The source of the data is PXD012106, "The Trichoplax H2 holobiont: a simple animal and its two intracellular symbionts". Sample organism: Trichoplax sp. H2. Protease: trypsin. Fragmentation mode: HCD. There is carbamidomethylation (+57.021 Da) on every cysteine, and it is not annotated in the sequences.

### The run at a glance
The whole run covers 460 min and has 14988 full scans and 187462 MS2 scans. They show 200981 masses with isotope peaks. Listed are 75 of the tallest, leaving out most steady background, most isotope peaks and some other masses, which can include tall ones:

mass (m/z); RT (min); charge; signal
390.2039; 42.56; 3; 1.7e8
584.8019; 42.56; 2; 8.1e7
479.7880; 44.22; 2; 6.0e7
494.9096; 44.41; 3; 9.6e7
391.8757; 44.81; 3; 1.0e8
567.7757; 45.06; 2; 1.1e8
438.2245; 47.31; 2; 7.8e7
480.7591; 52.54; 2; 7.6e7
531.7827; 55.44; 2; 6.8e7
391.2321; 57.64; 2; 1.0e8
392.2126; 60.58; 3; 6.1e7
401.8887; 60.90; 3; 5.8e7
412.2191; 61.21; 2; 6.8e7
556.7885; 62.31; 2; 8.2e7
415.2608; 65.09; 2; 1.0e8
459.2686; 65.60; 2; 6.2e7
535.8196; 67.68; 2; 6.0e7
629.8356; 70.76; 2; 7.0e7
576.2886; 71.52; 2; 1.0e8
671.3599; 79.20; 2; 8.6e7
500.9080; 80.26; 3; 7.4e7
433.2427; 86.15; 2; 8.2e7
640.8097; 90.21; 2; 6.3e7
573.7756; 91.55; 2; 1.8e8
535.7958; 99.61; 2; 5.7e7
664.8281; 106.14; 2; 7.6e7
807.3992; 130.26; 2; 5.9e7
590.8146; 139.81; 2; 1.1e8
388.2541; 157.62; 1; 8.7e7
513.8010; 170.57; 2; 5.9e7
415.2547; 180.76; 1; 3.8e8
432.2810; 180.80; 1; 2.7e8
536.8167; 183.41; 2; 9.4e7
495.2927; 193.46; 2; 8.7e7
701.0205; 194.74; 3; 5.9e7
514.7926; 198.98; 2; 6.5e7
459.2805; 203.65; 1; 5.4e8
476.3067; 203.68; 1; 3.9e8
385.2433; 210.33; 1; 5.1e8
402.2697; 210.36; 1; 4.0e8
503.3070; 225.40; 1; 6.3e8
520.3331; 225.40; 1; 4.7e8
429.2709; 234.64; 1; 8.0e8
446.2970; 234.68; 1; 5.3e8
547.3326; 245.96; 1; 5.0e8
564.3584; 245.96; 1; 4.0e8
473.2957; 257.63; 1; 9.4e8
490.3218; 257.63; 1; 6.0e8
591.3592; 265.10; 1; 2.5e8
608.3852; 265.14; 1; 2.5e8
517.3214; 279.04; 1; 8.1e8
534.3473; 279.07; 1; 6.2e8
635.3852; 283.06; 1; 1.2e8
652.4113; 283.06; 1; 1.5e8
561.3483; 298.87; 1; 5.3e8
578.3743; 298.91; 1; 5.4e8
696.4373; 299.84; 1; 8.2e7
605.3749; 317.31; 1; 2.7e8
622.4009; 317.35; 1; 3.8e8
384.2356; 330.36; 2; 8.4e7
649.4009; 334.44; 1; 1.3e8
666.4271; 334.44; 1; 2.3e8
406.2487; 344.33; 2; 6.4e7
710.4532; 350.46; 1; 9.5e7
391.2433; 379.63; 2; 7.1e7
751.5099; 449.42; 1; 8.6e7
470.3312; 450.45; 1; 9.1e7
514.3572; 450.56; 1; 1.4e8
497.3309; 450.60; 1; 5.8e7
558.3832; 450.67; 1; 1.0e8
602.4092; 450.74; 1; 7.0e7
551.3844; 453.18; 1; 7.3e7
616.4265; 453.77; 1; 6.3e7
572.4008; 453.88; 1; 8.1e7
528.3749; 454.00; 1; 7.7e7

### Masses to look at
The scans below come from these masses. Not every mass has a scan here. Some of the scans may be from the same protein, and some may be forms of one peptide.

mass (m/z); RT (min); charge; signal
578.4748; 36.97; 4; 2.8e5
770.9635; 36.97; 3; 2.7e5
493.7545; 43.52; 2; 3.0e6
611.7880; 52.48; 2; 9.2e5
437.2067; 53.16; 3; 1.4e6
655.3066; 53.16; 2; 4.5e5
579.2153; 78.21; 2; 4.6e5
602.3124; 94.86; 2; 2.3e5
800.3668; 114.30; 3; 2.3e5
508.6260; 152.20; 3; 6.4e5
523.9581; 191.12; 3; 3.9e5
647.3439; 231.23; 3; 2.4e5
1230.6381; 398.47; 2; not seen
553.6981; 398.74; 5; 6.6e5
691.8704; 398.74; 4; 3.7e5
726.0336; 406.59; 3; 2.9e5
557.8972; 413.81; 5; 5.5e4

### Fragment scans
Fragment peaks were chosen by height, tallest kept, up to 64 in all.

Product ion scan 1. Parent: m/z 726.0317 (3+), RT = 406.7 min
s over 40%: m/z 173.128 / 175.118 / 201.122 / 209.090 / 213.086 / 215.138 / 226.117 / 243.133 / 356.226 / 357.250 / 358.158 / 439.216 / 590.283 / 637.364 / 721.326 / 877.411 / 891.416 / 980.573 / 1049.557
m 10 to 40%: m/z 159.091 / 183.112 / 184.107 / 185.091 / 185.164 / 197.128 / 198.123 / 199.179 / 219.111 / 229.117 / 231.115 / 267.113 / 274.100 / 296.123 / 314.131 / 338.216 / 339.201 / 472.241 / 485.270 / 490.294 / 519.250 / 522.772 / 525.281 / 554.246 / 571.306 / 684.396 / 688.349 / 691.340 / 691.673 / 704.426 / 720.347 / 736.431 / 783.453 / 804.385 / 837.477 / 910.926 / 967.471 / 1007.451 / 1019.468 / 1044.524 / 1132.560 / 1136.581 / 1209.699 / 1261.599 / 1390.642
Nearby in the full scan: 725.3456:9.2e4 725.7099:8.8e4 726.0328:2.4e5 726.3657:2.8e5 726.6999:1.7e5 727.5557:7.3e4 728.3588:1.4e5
Proposed peptide: GVYSFVNAAMSPDTVFTTIR
Estimated probability: 90%
From: Adenylate kinase (TRIADDRAFT_50996, B3SA53, Trichoplax adhaerens)
Annotated peaks:
y1	175.118
y4	490.294
y9²⁺	525.281
y5	637.364
precursor-NH3³⁺	720.347
y6	736.431
y7	837.477
y9	1049.557
y10	1136.581

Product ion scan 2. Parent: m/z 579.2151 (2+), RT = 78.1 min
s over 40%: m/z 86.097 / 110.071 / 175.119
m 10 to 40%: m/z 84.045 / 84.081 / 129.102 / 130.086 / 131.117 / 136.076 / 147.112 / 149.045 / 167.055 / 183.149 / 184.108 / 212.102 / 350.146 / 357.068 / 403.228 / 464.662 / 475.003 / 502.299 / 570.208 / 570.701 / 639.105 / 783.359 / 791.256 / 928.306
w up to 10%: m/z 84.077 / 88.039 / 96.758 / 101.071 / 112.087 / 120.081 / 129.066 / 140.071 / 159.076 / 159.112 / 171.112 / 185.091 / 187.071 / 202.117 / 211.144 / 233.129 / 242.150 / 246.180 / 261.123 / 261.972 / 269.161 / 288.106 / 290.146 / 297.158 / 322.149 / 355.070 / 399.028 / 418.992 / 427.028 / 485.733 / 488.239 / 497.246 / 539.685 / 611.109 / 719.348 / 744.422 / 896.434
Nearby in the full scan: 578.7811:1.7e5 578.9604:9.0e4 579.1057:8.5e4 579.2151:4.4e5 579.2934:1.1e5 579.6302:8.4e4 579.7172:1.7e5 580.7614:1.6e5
Proposed peptide: no confident match

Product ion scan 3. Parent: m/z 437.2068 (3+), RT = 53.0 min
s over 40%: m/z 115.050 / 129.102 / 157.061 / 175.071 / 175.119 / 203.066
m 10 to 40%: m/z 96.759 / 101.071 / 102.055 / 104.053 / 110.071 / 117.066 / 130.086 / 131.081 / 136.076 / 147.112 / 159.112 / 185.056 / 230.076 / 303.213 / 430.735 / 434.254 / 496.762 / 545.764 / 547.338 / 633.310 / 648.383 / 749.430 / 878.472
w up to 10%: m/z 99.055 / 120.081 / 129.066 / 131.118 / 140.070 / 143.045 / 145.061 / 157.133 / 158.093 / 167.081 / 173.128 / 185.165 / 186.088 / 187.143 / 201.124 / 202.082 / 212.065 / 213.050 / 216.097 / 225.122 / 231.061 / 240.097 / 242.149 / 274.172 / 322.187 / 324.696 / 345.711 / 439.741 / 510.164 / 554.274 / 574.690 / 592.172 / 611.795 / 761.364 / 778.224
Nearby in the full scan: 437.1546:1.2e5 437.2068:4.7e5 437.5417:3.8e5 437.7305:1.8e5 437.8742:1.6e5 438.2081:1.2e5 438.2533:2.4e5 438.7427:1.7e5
Proposed peptide: SDDNETTLMKR
Estimated probability: 99%
From: Adenylate kinase (TRIADDRAFT_50996, B3SA53, Trichoplax adhaerens)
Annotated peaks:
immonium E	102.055
immonium M	104.053
y1-NH3	158.093
a2	175.071
y1	175.119
b2-H2O	185.056
int(DN-CO)	202.082
b2	203.066
int(DN)	230.076
int(DD)	231.061
y4²⁺	274.172
y2	303.213
y5²⁺	324.696
y7-H2O²⁺	430.735
y3	434.254
y7²⁺	439.741
y8²⁺	496.762
y9-NH3²⁺	545.764
y4	547.338
y9²⁺	554.274
y10²⁺	611.795
y5	648.383
y6	749.430
y7	878.472

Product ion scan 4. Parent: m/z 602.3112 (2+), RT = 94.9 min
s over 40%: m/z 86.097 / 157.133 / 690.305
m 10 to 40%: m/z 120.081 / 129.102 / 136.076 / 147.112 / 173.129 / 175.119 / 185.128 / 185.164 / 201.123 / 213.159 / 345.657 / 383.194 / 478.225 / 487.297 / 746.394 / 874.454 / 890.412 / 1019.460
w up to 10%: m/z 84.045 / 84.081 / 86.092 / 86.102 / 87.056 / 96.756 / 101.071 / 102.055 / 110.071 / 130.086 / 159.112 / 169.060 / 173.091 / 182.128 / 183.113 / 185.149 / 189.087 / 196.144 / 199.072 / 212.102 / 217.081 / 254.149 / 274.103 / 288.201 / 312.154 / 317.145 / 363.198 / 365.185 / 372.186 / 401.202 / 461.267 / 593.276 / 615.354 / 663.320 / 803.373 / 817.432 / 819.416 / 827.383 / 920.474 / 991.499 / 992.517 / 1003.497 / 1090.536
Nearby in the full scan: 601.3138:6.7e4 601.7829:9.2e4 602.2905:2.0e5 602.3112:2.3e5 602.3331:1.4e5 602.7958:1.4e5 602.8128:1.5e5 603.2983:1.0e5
Proposed peptide: ISEGAMQAQIR
Estimated probability: 99%
From: J domain-containing protein (TRIADDRAFT_56581, B3RYJ6, Trichoplax adhaerens)
Annotated peaks:
immonium E-H2O	84.045
immonium L/I	86.097
immonium Q	101.071
immonium E	102.055
a2	173.129
y1	175.119
b2-H2O	183.113
b2	201.123
int(SEG)	274.103
y2	288.201
b3-H2O	312.154
y6-NH3²⁺	365.185
y4	487.297
y5	615.354
y6	746.394
y7	817.432
y8	874.454
y9	1003.497
y10	1090.536
Probably mixed in: AIESLPDDSTR, 2+, precursor 602.29. Ions: b2 185.128, y3 363.198, b4 401.202, y4 478.225, y6 690.305, y8 890.412, y9 1019.460

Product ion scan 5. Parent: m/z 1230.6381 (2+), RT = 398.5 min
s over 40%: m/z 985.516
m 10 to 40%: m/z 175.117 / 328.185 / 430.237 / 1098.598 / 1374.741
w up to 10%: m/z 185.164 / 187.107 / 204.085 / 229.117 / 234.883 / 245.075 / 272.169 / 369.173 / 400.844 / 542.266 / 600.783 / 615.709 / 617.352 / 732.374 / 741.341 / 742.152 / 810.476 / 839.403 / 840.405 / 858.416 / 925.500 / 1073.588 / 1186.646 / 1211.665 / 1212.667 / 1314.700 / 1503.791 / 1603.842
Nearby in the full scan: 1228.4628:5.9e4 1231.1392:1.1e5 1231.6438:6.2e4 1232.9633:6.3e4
Proposed peptide: VLDVTDNTVEYILPGVDELEVK
Estimated probability: 90%
From: Perilipin (TRIADDRAFT_54291, B3RRM2, Trichoplax adhaerens)
Annotated peaks:
a2	185.164
int(LD)	229.117
int(DE)	245.075
b3	328.185
int(PGVD)	369.173
y5	617.352
y6	732.374
b8-H2O	840.405
b8	858.416
y9	985.516
y10	1098.598
y12	1374.741
y13	1503.791

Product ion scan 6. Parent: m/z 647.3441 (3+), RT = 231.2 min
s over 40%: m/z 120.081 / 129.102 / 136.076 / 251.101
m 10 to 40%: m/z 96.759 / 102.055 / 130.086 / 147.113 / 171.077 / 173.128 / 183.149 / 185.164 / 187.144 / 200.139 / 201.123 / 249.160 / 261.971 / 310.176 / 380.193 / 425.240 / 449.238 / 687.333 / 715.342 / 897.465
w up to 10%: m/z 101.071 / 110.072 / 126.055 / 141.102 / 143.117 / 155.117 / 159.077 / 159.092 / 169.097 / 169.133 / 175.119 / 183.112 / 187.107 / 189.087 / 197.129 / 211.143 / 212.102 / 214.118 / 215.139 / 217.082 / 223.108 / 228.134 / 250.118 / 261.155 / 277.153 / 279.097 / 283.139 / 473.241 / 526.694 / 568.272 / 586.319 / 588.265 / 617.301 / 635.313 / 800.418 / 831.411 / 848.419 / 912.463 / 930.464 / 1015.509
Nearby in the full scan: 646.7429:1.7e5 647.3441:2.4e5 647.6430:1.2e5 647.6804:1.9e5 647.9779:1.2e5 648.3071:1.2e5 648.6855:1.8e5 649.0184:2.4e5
Proposed peptide: LNTYHTVTLPLVDYYK
Estimated probability: 99%
From: Adenylate kinase (TRIADDRAFT_50996, B3SA53, Trichoplax adhaerens)
Annotated peaks:
immonium H	110.072
y1-H2O	129.102
y1-NH3	130.086
immonium Y	136.076
y1	147.113
a2	200.139
b2	228.134
y2	310.176
int(PLVD)	425.240
y7²⁺	449.238
y3	473.241
y4	588.265
y5	687.333
y6	800.418
y7	897.465
b8-H2O	912.463
b8	930.464

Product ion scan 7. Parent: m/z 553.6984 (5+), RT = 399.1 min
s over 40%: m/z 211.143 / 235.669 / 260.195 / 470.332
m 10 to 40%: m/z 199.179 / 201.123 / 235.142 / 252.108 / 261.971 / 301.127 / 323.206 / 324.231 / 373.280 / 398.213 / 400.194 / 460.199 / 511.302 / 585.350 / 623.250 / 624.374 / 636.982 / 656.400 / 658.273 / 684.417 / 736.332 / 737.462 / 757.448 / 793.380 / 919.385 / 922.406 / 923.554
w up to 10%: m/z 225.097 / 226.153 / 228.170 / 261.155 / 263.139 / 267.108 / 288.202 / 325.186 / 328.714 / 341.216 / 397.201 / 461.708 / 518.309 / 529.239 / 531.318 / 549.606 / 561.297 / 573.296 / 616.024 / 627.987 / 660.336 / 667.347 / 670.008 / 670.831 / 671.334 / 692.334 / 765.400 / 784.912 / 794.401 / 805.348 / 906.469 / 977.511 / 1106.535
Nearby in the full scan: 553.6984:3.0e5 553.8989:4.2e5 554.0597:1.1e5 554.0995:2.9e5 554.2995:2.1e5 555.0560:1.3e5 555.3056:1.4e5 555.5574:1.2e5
Proposed peptide: VYHEEFNPPKVPLKDDVTGEPLIK
Estimated probability: 99%
From: Adenylate kinase (TRIADDRAFT_50996, B3SA53, Trichoplax adhaerens)
Annotated peaks:
int(VT)	201.123
int(PL)	211.143
int(PK)	226.153
int(KV)	228.170
a2	235.142
y4²⁺	235.669
y2	260.195
b2	263.139
int(HE)	267.108
int(YH)	301.127
int(PPK)	323.206
y3	373.280
b3	400.194
b7²⁺	460.199
y4	470.332
b4	529.239
y17³⁺	616.024
b16³⁺	636.982
y6	656.400
b5	658.273
b17³⁺	670.008
b11²⁺	670.831
b11²⁺ iso1	671.334
y7	757.448
b6	805.348
b7	919.385

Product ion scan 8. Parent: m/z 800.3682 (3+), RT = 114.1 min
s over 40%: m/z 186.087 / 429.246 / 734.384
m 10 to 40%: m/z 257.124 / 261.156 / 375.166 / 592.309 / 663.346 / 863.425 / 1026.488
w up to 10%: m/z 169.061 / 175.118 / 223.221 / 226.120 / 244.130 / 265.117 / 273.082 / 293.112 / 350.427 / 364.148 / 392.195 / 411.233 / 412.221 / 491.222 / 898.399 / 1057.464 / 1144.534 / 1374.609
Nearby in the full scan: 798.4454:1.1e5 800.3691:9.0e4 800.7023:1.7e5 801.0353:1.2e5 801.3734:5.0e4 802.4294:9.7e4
Proposed peptide: ANAYAIHGSGDSTQYEAAYPANK
Estimated probability: 99%
From: Uncharacterized protein (TRIADDRAFT_16650, B3RW93, Trichoplax adhaerens)
Annotated peaks:
b2-NH3	169.061
b2	186.087
y2-NH3	244.130
b3	257.124
y2	261.156
int(YE-CO)	265.117
int(YE)	293.112
int(YEA)	364.148
y4-H2O	411.233
y4-NH3	412.221
y4	429.246
b5	491.222
y5	592.309
y6	663.346
y7	734.384
y8	863.425
y17²⁺	898.399
y9	1026.488
b11	1057.464

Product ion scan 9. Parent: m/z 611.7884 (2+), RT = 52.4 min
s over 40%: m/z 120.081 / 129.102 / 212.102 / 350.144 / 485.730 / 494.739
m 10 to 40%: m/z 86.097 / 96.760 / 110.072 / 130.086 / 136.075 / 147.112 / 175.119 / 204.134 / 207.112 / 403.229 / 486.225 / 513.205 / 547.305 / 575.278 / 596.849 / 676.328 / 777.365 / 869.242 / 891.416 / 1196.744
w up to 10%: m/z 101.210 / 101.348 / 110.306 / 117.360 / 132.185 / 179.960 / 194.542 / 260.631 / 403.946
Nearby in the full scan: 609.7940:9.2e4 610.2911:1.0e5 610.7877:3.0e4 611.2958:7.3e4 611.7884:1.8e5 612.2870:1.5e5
Proposed peptide: FSPNTTGDGAAGK
Estimated probability: 99%
From: FAD dependent oxidoreductase domain-containing protein (TRIADDRAFT_20172, B3RK11, Trichoplax adhaerens)
Annotated peaks:
immonium F	120.081
y1-H2O	129.102
y1-NH3	130.086
y1	147.112
y2	204.134
a2	207.112
int(PN)	212.102
y5	403.229
y11-H2O²⁺	485.730
y11-NH3²⁺	486.225
y11²⁺	494.739
y7	575.278
y8	676.328
y9	777.365
y10	891.416

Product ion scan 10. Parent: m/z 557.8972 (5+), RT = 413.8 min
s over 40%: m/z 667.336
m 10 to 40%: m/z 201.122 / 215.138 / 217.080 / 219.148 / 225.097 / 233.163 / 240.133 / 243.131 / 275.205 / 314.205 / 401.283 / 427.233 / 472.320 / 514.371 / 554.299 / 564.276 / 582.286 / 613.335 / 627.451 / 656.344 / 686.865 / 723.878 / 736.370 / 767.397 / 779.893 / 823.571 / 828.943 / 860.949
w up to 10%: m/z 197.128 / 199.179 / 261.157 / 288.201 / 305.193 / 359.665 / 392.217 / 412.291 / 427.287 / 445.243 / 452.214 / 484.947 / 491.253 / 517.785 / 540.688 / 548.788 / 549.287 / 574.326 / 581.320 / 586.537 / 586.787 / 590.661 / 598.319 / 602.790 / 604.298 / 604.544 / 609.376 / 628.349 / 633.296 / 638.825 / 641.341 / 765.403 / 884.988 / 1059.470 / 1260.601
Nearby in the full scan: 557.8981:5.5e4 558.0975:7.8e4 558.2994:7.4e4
Proposed peptide: SHLNEHPLFEEVKLESLSHDAILK
Estimated probability: 90%
From: tRNA (guanine-N(7)-)-methyltransferase (TRIADDRAFT_18672, B3RL30, Trichoplax adhaerens)
Annotated peaks:
b2	225.097
b6²⁺	359.665
y7²⁺	392.217
y4-NH3	427.287
b4	452.214
y13³⁺	484.947
precursor-H2O⁵⁺	554.299
b10²⁺	602.790
y11²⁺	613.335

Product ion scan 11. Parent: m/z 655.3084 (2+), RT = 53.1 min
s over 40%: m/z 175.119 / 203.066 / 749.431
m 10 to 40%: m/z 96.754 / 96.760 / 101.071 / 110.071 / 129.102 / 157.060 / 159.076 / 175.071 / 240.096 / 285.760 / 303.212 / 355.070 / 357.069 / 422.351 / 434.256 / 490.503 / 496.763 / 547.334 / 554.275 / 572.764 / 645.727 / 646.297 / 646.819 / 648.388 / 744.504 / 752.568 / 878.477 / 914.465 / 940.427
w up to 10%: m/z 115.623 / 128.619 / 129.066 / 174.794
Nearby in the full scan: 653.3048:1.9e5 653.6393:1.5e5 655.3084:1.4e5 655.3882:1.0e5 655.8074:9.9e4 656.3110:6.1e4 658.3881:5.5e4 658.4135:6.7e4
Same neutral mass as scan 3, at another charge and at about the same time. Shared peaks include that scan's y2, y3, y4, y5, y6, y7, y8²⁺ and y9²⁺.
Proposed peptide: SDDNETTLMKR
Estimated probability: 99%
From: Adenylate kinase (TRIADDRAFT_50996, B3SA53, Trichoplax adhaerens)
Annotated peaks:
a2	175.071
y1	175.119
b2	203.066
y2	303.212
y3	434.256
y8²⁺	496.763
y4	547.334
y9²⁺	554.275
precursor-H2O²⁺	646.297
y5	648.388
y6	749.431
y7	878.477

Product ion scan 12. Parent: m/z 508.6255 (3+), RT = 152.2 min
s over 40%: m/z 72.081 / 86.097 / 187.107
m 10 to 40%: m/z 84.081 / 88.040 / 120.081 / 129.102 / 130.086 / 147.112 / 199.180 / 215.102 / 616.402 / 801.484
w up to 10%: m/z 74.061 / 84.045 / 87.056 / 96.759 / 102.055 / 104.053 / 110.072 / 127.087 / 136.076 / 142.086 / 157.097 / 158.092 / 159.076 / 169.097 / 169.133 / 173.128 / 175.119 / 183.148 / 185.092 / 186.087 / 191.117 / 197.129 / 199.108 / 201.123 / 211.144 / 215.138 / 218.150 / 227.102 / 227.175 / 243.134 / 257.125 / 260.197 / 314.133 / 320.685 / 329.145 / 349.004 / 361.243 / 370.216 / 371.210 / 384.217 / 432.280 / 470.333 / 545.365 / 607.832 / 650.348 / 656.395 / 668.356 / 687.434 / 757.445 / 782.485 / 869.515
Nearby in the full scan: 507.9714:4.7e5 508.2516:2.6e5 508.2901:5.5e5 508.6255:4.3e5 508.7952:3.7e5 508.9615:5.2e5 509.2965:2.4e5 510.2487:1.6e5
Against scan 7, this peptide measures about 1240.60 Da lighter. The peaks in common include scan 7's y2, y4, y6 and y7.
Proposed peptide: VPLKDDVTGEPLIK
Estimated probability: 99%
From: Adenylate kinase (TRIADDRAFT_50996, B3SA53, Trichoplax adhaerens)
Annotated peaks:
immonium V	72.081
y1²⁺	74.061
immonium E-H2O	84.045
immonium K-NH3	84.081
immonium L/I	86.097
immonium D	88.040
immonium E	102.055
y1-H2O	129.102
y1-NH3	130.086
y1	147.112
a2	169.133
b2	197.129
b4-NH3²⁺	211.144
y2	260.197
y7-H2O²⁺	370.216
b7²⁺	384.217
y4	470.333
y11²⁺	607.832
b6-H2O	650.348
y6	656.395
b6	668.356
y7	757.445

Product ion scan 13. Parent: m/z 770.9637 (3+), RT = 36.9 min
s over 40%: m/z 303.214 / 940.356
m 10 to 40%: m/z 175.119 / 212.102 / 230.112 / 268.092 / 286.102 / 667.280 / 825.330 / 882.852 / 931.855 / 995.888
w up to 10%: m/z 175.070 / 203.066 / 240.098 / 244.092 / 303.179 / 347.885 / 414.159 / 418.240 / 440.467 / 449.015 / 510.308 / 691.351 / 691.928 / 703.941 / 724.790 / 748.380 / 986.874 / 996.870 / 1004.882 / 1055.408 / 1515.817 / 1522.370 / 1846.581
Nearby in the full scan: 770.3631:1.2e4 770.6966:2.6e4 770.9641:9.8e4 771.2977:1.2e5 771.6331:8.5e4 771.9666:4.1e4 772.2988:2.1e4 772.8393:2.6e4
Proposed peptide: DSTQDDSNDCQCHGCIDKR
Estimated probability: 99%
From: J domain-containing protein (TRIADDRAFT_56581, B3RYJ6, Trichoplax adhaerens)
Annotated peaks:
a2	175.070
y1	175.119
b2	203.066
int(TQ-H2O)	212.102
int(TQ)	230.112
int(QD)	244.092
b3-H2O	286.102
y2	303.214
b4-H2O	414.159
y3	418.240
y10²⁺	667.280
y5	691.351
y11²⁺	724.790
y6	748.380
y13²⁺	825.330
y14²⁺	882.852
y15²⁺	940.356

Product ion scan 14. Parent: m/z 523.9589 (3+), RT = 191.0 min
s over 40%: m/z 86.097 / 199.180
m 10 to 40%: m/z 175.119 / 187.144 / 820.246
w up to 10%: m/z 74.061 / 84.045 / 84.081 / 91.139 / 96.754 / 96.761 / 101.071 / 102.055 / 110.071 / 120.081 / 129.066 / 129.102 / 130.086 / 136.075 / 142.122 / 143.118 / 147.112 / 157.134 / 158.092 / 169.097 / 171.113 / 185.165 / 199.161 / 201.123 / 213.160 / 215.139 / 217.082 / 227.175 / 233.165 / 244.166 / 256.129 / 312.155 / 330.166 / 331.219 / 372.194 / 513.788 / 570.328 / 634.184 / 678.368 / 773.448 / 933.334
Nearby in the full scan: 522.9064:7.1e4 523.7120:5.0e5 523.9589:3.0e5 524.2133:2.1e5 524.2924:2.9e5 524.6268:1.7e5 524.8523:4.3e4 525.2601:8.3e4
Proposed peptide: TITDLVALPAEDRR
Estimated probability: 90%
From: J domain-containing protein (TRIADDRAFT_56581, B3RYJ6, Trichoplax adhaerens)
Annotated peaks:
a1	74.061
immonium E-H2O	84.045
immonium L/I	86.097
immonium E	102.055
int(VA-CO)	143.118
y1-NH3	158.092
int(PA)	169.097
int(VA)	171.113
y1	175.119
int(LV-CO)	185.165
a2	187.144
int(LV)	213.160
b2	215.139
int(TD)	217.082
int(ITD-H2O)	312.155
int(ITD)	330.166
y2	331.219
y6²⁺	372.194
y9²⁺	513.788
y10²⁺	570.328
y12²⁺	678.368

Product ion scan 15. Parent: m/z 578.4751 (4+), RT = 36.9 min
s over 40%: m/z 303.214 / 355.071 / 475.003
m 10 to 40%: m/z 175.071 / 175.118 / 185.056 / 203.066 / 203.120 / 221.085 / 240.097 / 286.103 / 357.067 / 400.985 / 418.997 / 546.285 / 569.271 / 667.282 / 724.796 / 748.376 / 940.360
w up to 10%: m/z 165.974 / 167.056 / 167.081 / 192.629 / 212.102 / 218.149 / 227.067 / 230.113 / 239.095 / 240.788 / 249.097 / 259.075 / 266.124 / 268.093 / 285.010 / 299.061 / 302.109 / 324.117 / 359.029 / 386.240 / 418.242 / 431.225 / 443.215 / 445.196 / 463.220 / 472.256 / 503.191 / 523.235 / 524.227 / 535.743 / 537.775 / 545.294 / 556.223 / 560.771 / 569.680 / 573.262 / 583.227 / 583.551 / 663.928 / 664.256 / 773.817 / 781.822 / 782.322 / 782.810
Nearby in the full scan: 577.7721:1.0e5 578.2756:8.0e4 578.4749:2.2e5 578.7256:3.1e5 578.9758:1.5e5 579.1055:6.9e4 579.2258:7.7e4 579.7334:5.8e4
The same neutral mass as scan 13, in a different charge state and at about the same time. Recurring here: that scan's b2, y1, y2, y3, y6, y10²⁺, y11²⁺ and y15²⁺.
Proposed peptide: DSTQDDSNDCQCHGCIDKR
Estimated probability: 99%
From: J domain-containing protein (TRIADDRAFT_56581, B3RYJ6, Trichoplax adhaerens)
Annotated peaks:
a2	175.071
y1	175.118
b2-H2O	185.056
b2	203.066
b3-H2O	286.103
y2	303.214
y3	418.242
y7²⁺	443.215
y10³⁺	445.196
y8²⁺	523.235
y10²⁺	667.282
y11²⁺	724.796
y6	748.376
y12²⁺	781.822
y12²⁺ iso1	782.322
y15²⁺	940.360

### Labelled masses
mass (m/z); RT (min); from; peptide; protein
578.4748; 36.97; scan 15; DSTQDDSNDCQCHGCIDKR; J domain-containing protein (B3RYJ6)
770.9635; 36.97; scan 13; DSTQDDSNDCQCHGCIDKR; J domain-containing protein (B3RYJ6)
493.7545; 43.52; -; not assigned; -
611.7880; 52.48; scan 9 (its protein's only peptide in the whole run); FSPNTTGDGAAGK; FAD dependent oxidoreductase domain-containing protein (B3RK11) (rests on one peptide)
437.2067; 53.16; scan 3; SDDNETTLMKR; Adenylate kinase (B3SA53)
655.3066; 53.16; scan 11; SDDNETTLMKR; Adenylate kinase (B3SA53)
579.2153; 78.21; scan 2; not assigned; -
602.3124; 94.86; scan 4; ISEGAMQAQIR; J domain-containing protein (B3RYJ6)
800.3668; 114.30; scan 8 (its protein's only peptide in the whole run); ANAYAIHGSGDSTQYEAAYPANK; Uncharacterized protein (B3RW93) (rests on one peptide)
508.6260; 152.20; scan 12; VPLKDDVTGEPLIK; Adenylate kinase (B3SA53)
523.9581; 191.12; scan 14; TITDLVALPAEDRR; J domain-containing protein (B3RYJ6)
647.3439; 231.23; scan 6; LNTYHTVTLPLVDYYK; Adenylate kinase (B3SA53)
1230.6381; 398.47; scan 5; VLDVTDNTVEYILPGVDELEVK; Perilipin (B3RRM2)
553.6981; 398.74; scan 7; VYHEEFNPPKVPLKDDVTGEPLIK; Adenylate kinase (B3SA53)
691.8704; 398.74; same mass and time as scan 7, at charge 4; VYHEEFNPPKVPLKDDVTGEPLIK; Adenylate kinase (B3SA53)
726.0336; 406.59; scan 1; GVYSFVNAAMSPDTVFTTIR; Adenylate kinase (B3SA53)
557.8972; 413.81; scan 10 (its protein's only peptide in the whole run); SHLNEHPLFEEVKLESLSHDAILK; tRNA (guanine-N(7)-)-methyltransferase (B3RL30) (rests on one peptide)

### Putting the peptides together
- Scans 1, 3, 6, 7, 11 and 12: 5 peptides of Adenylate kinase (TRIADDRAFT_50996, B3SA53, Trichoplax adhaerens). These scans cover residues 155-178, 180-206 and 209-228 of its 243 residues.
- Scans 4, 13, 14 and 15: 3 peptides of J domain-containing protein (TRIADDRAFT_56581, B3RYJ6, Trichoplax adhaerens). These scans cover residues 42-60, 111-121 and 377-390 of its 688 residues.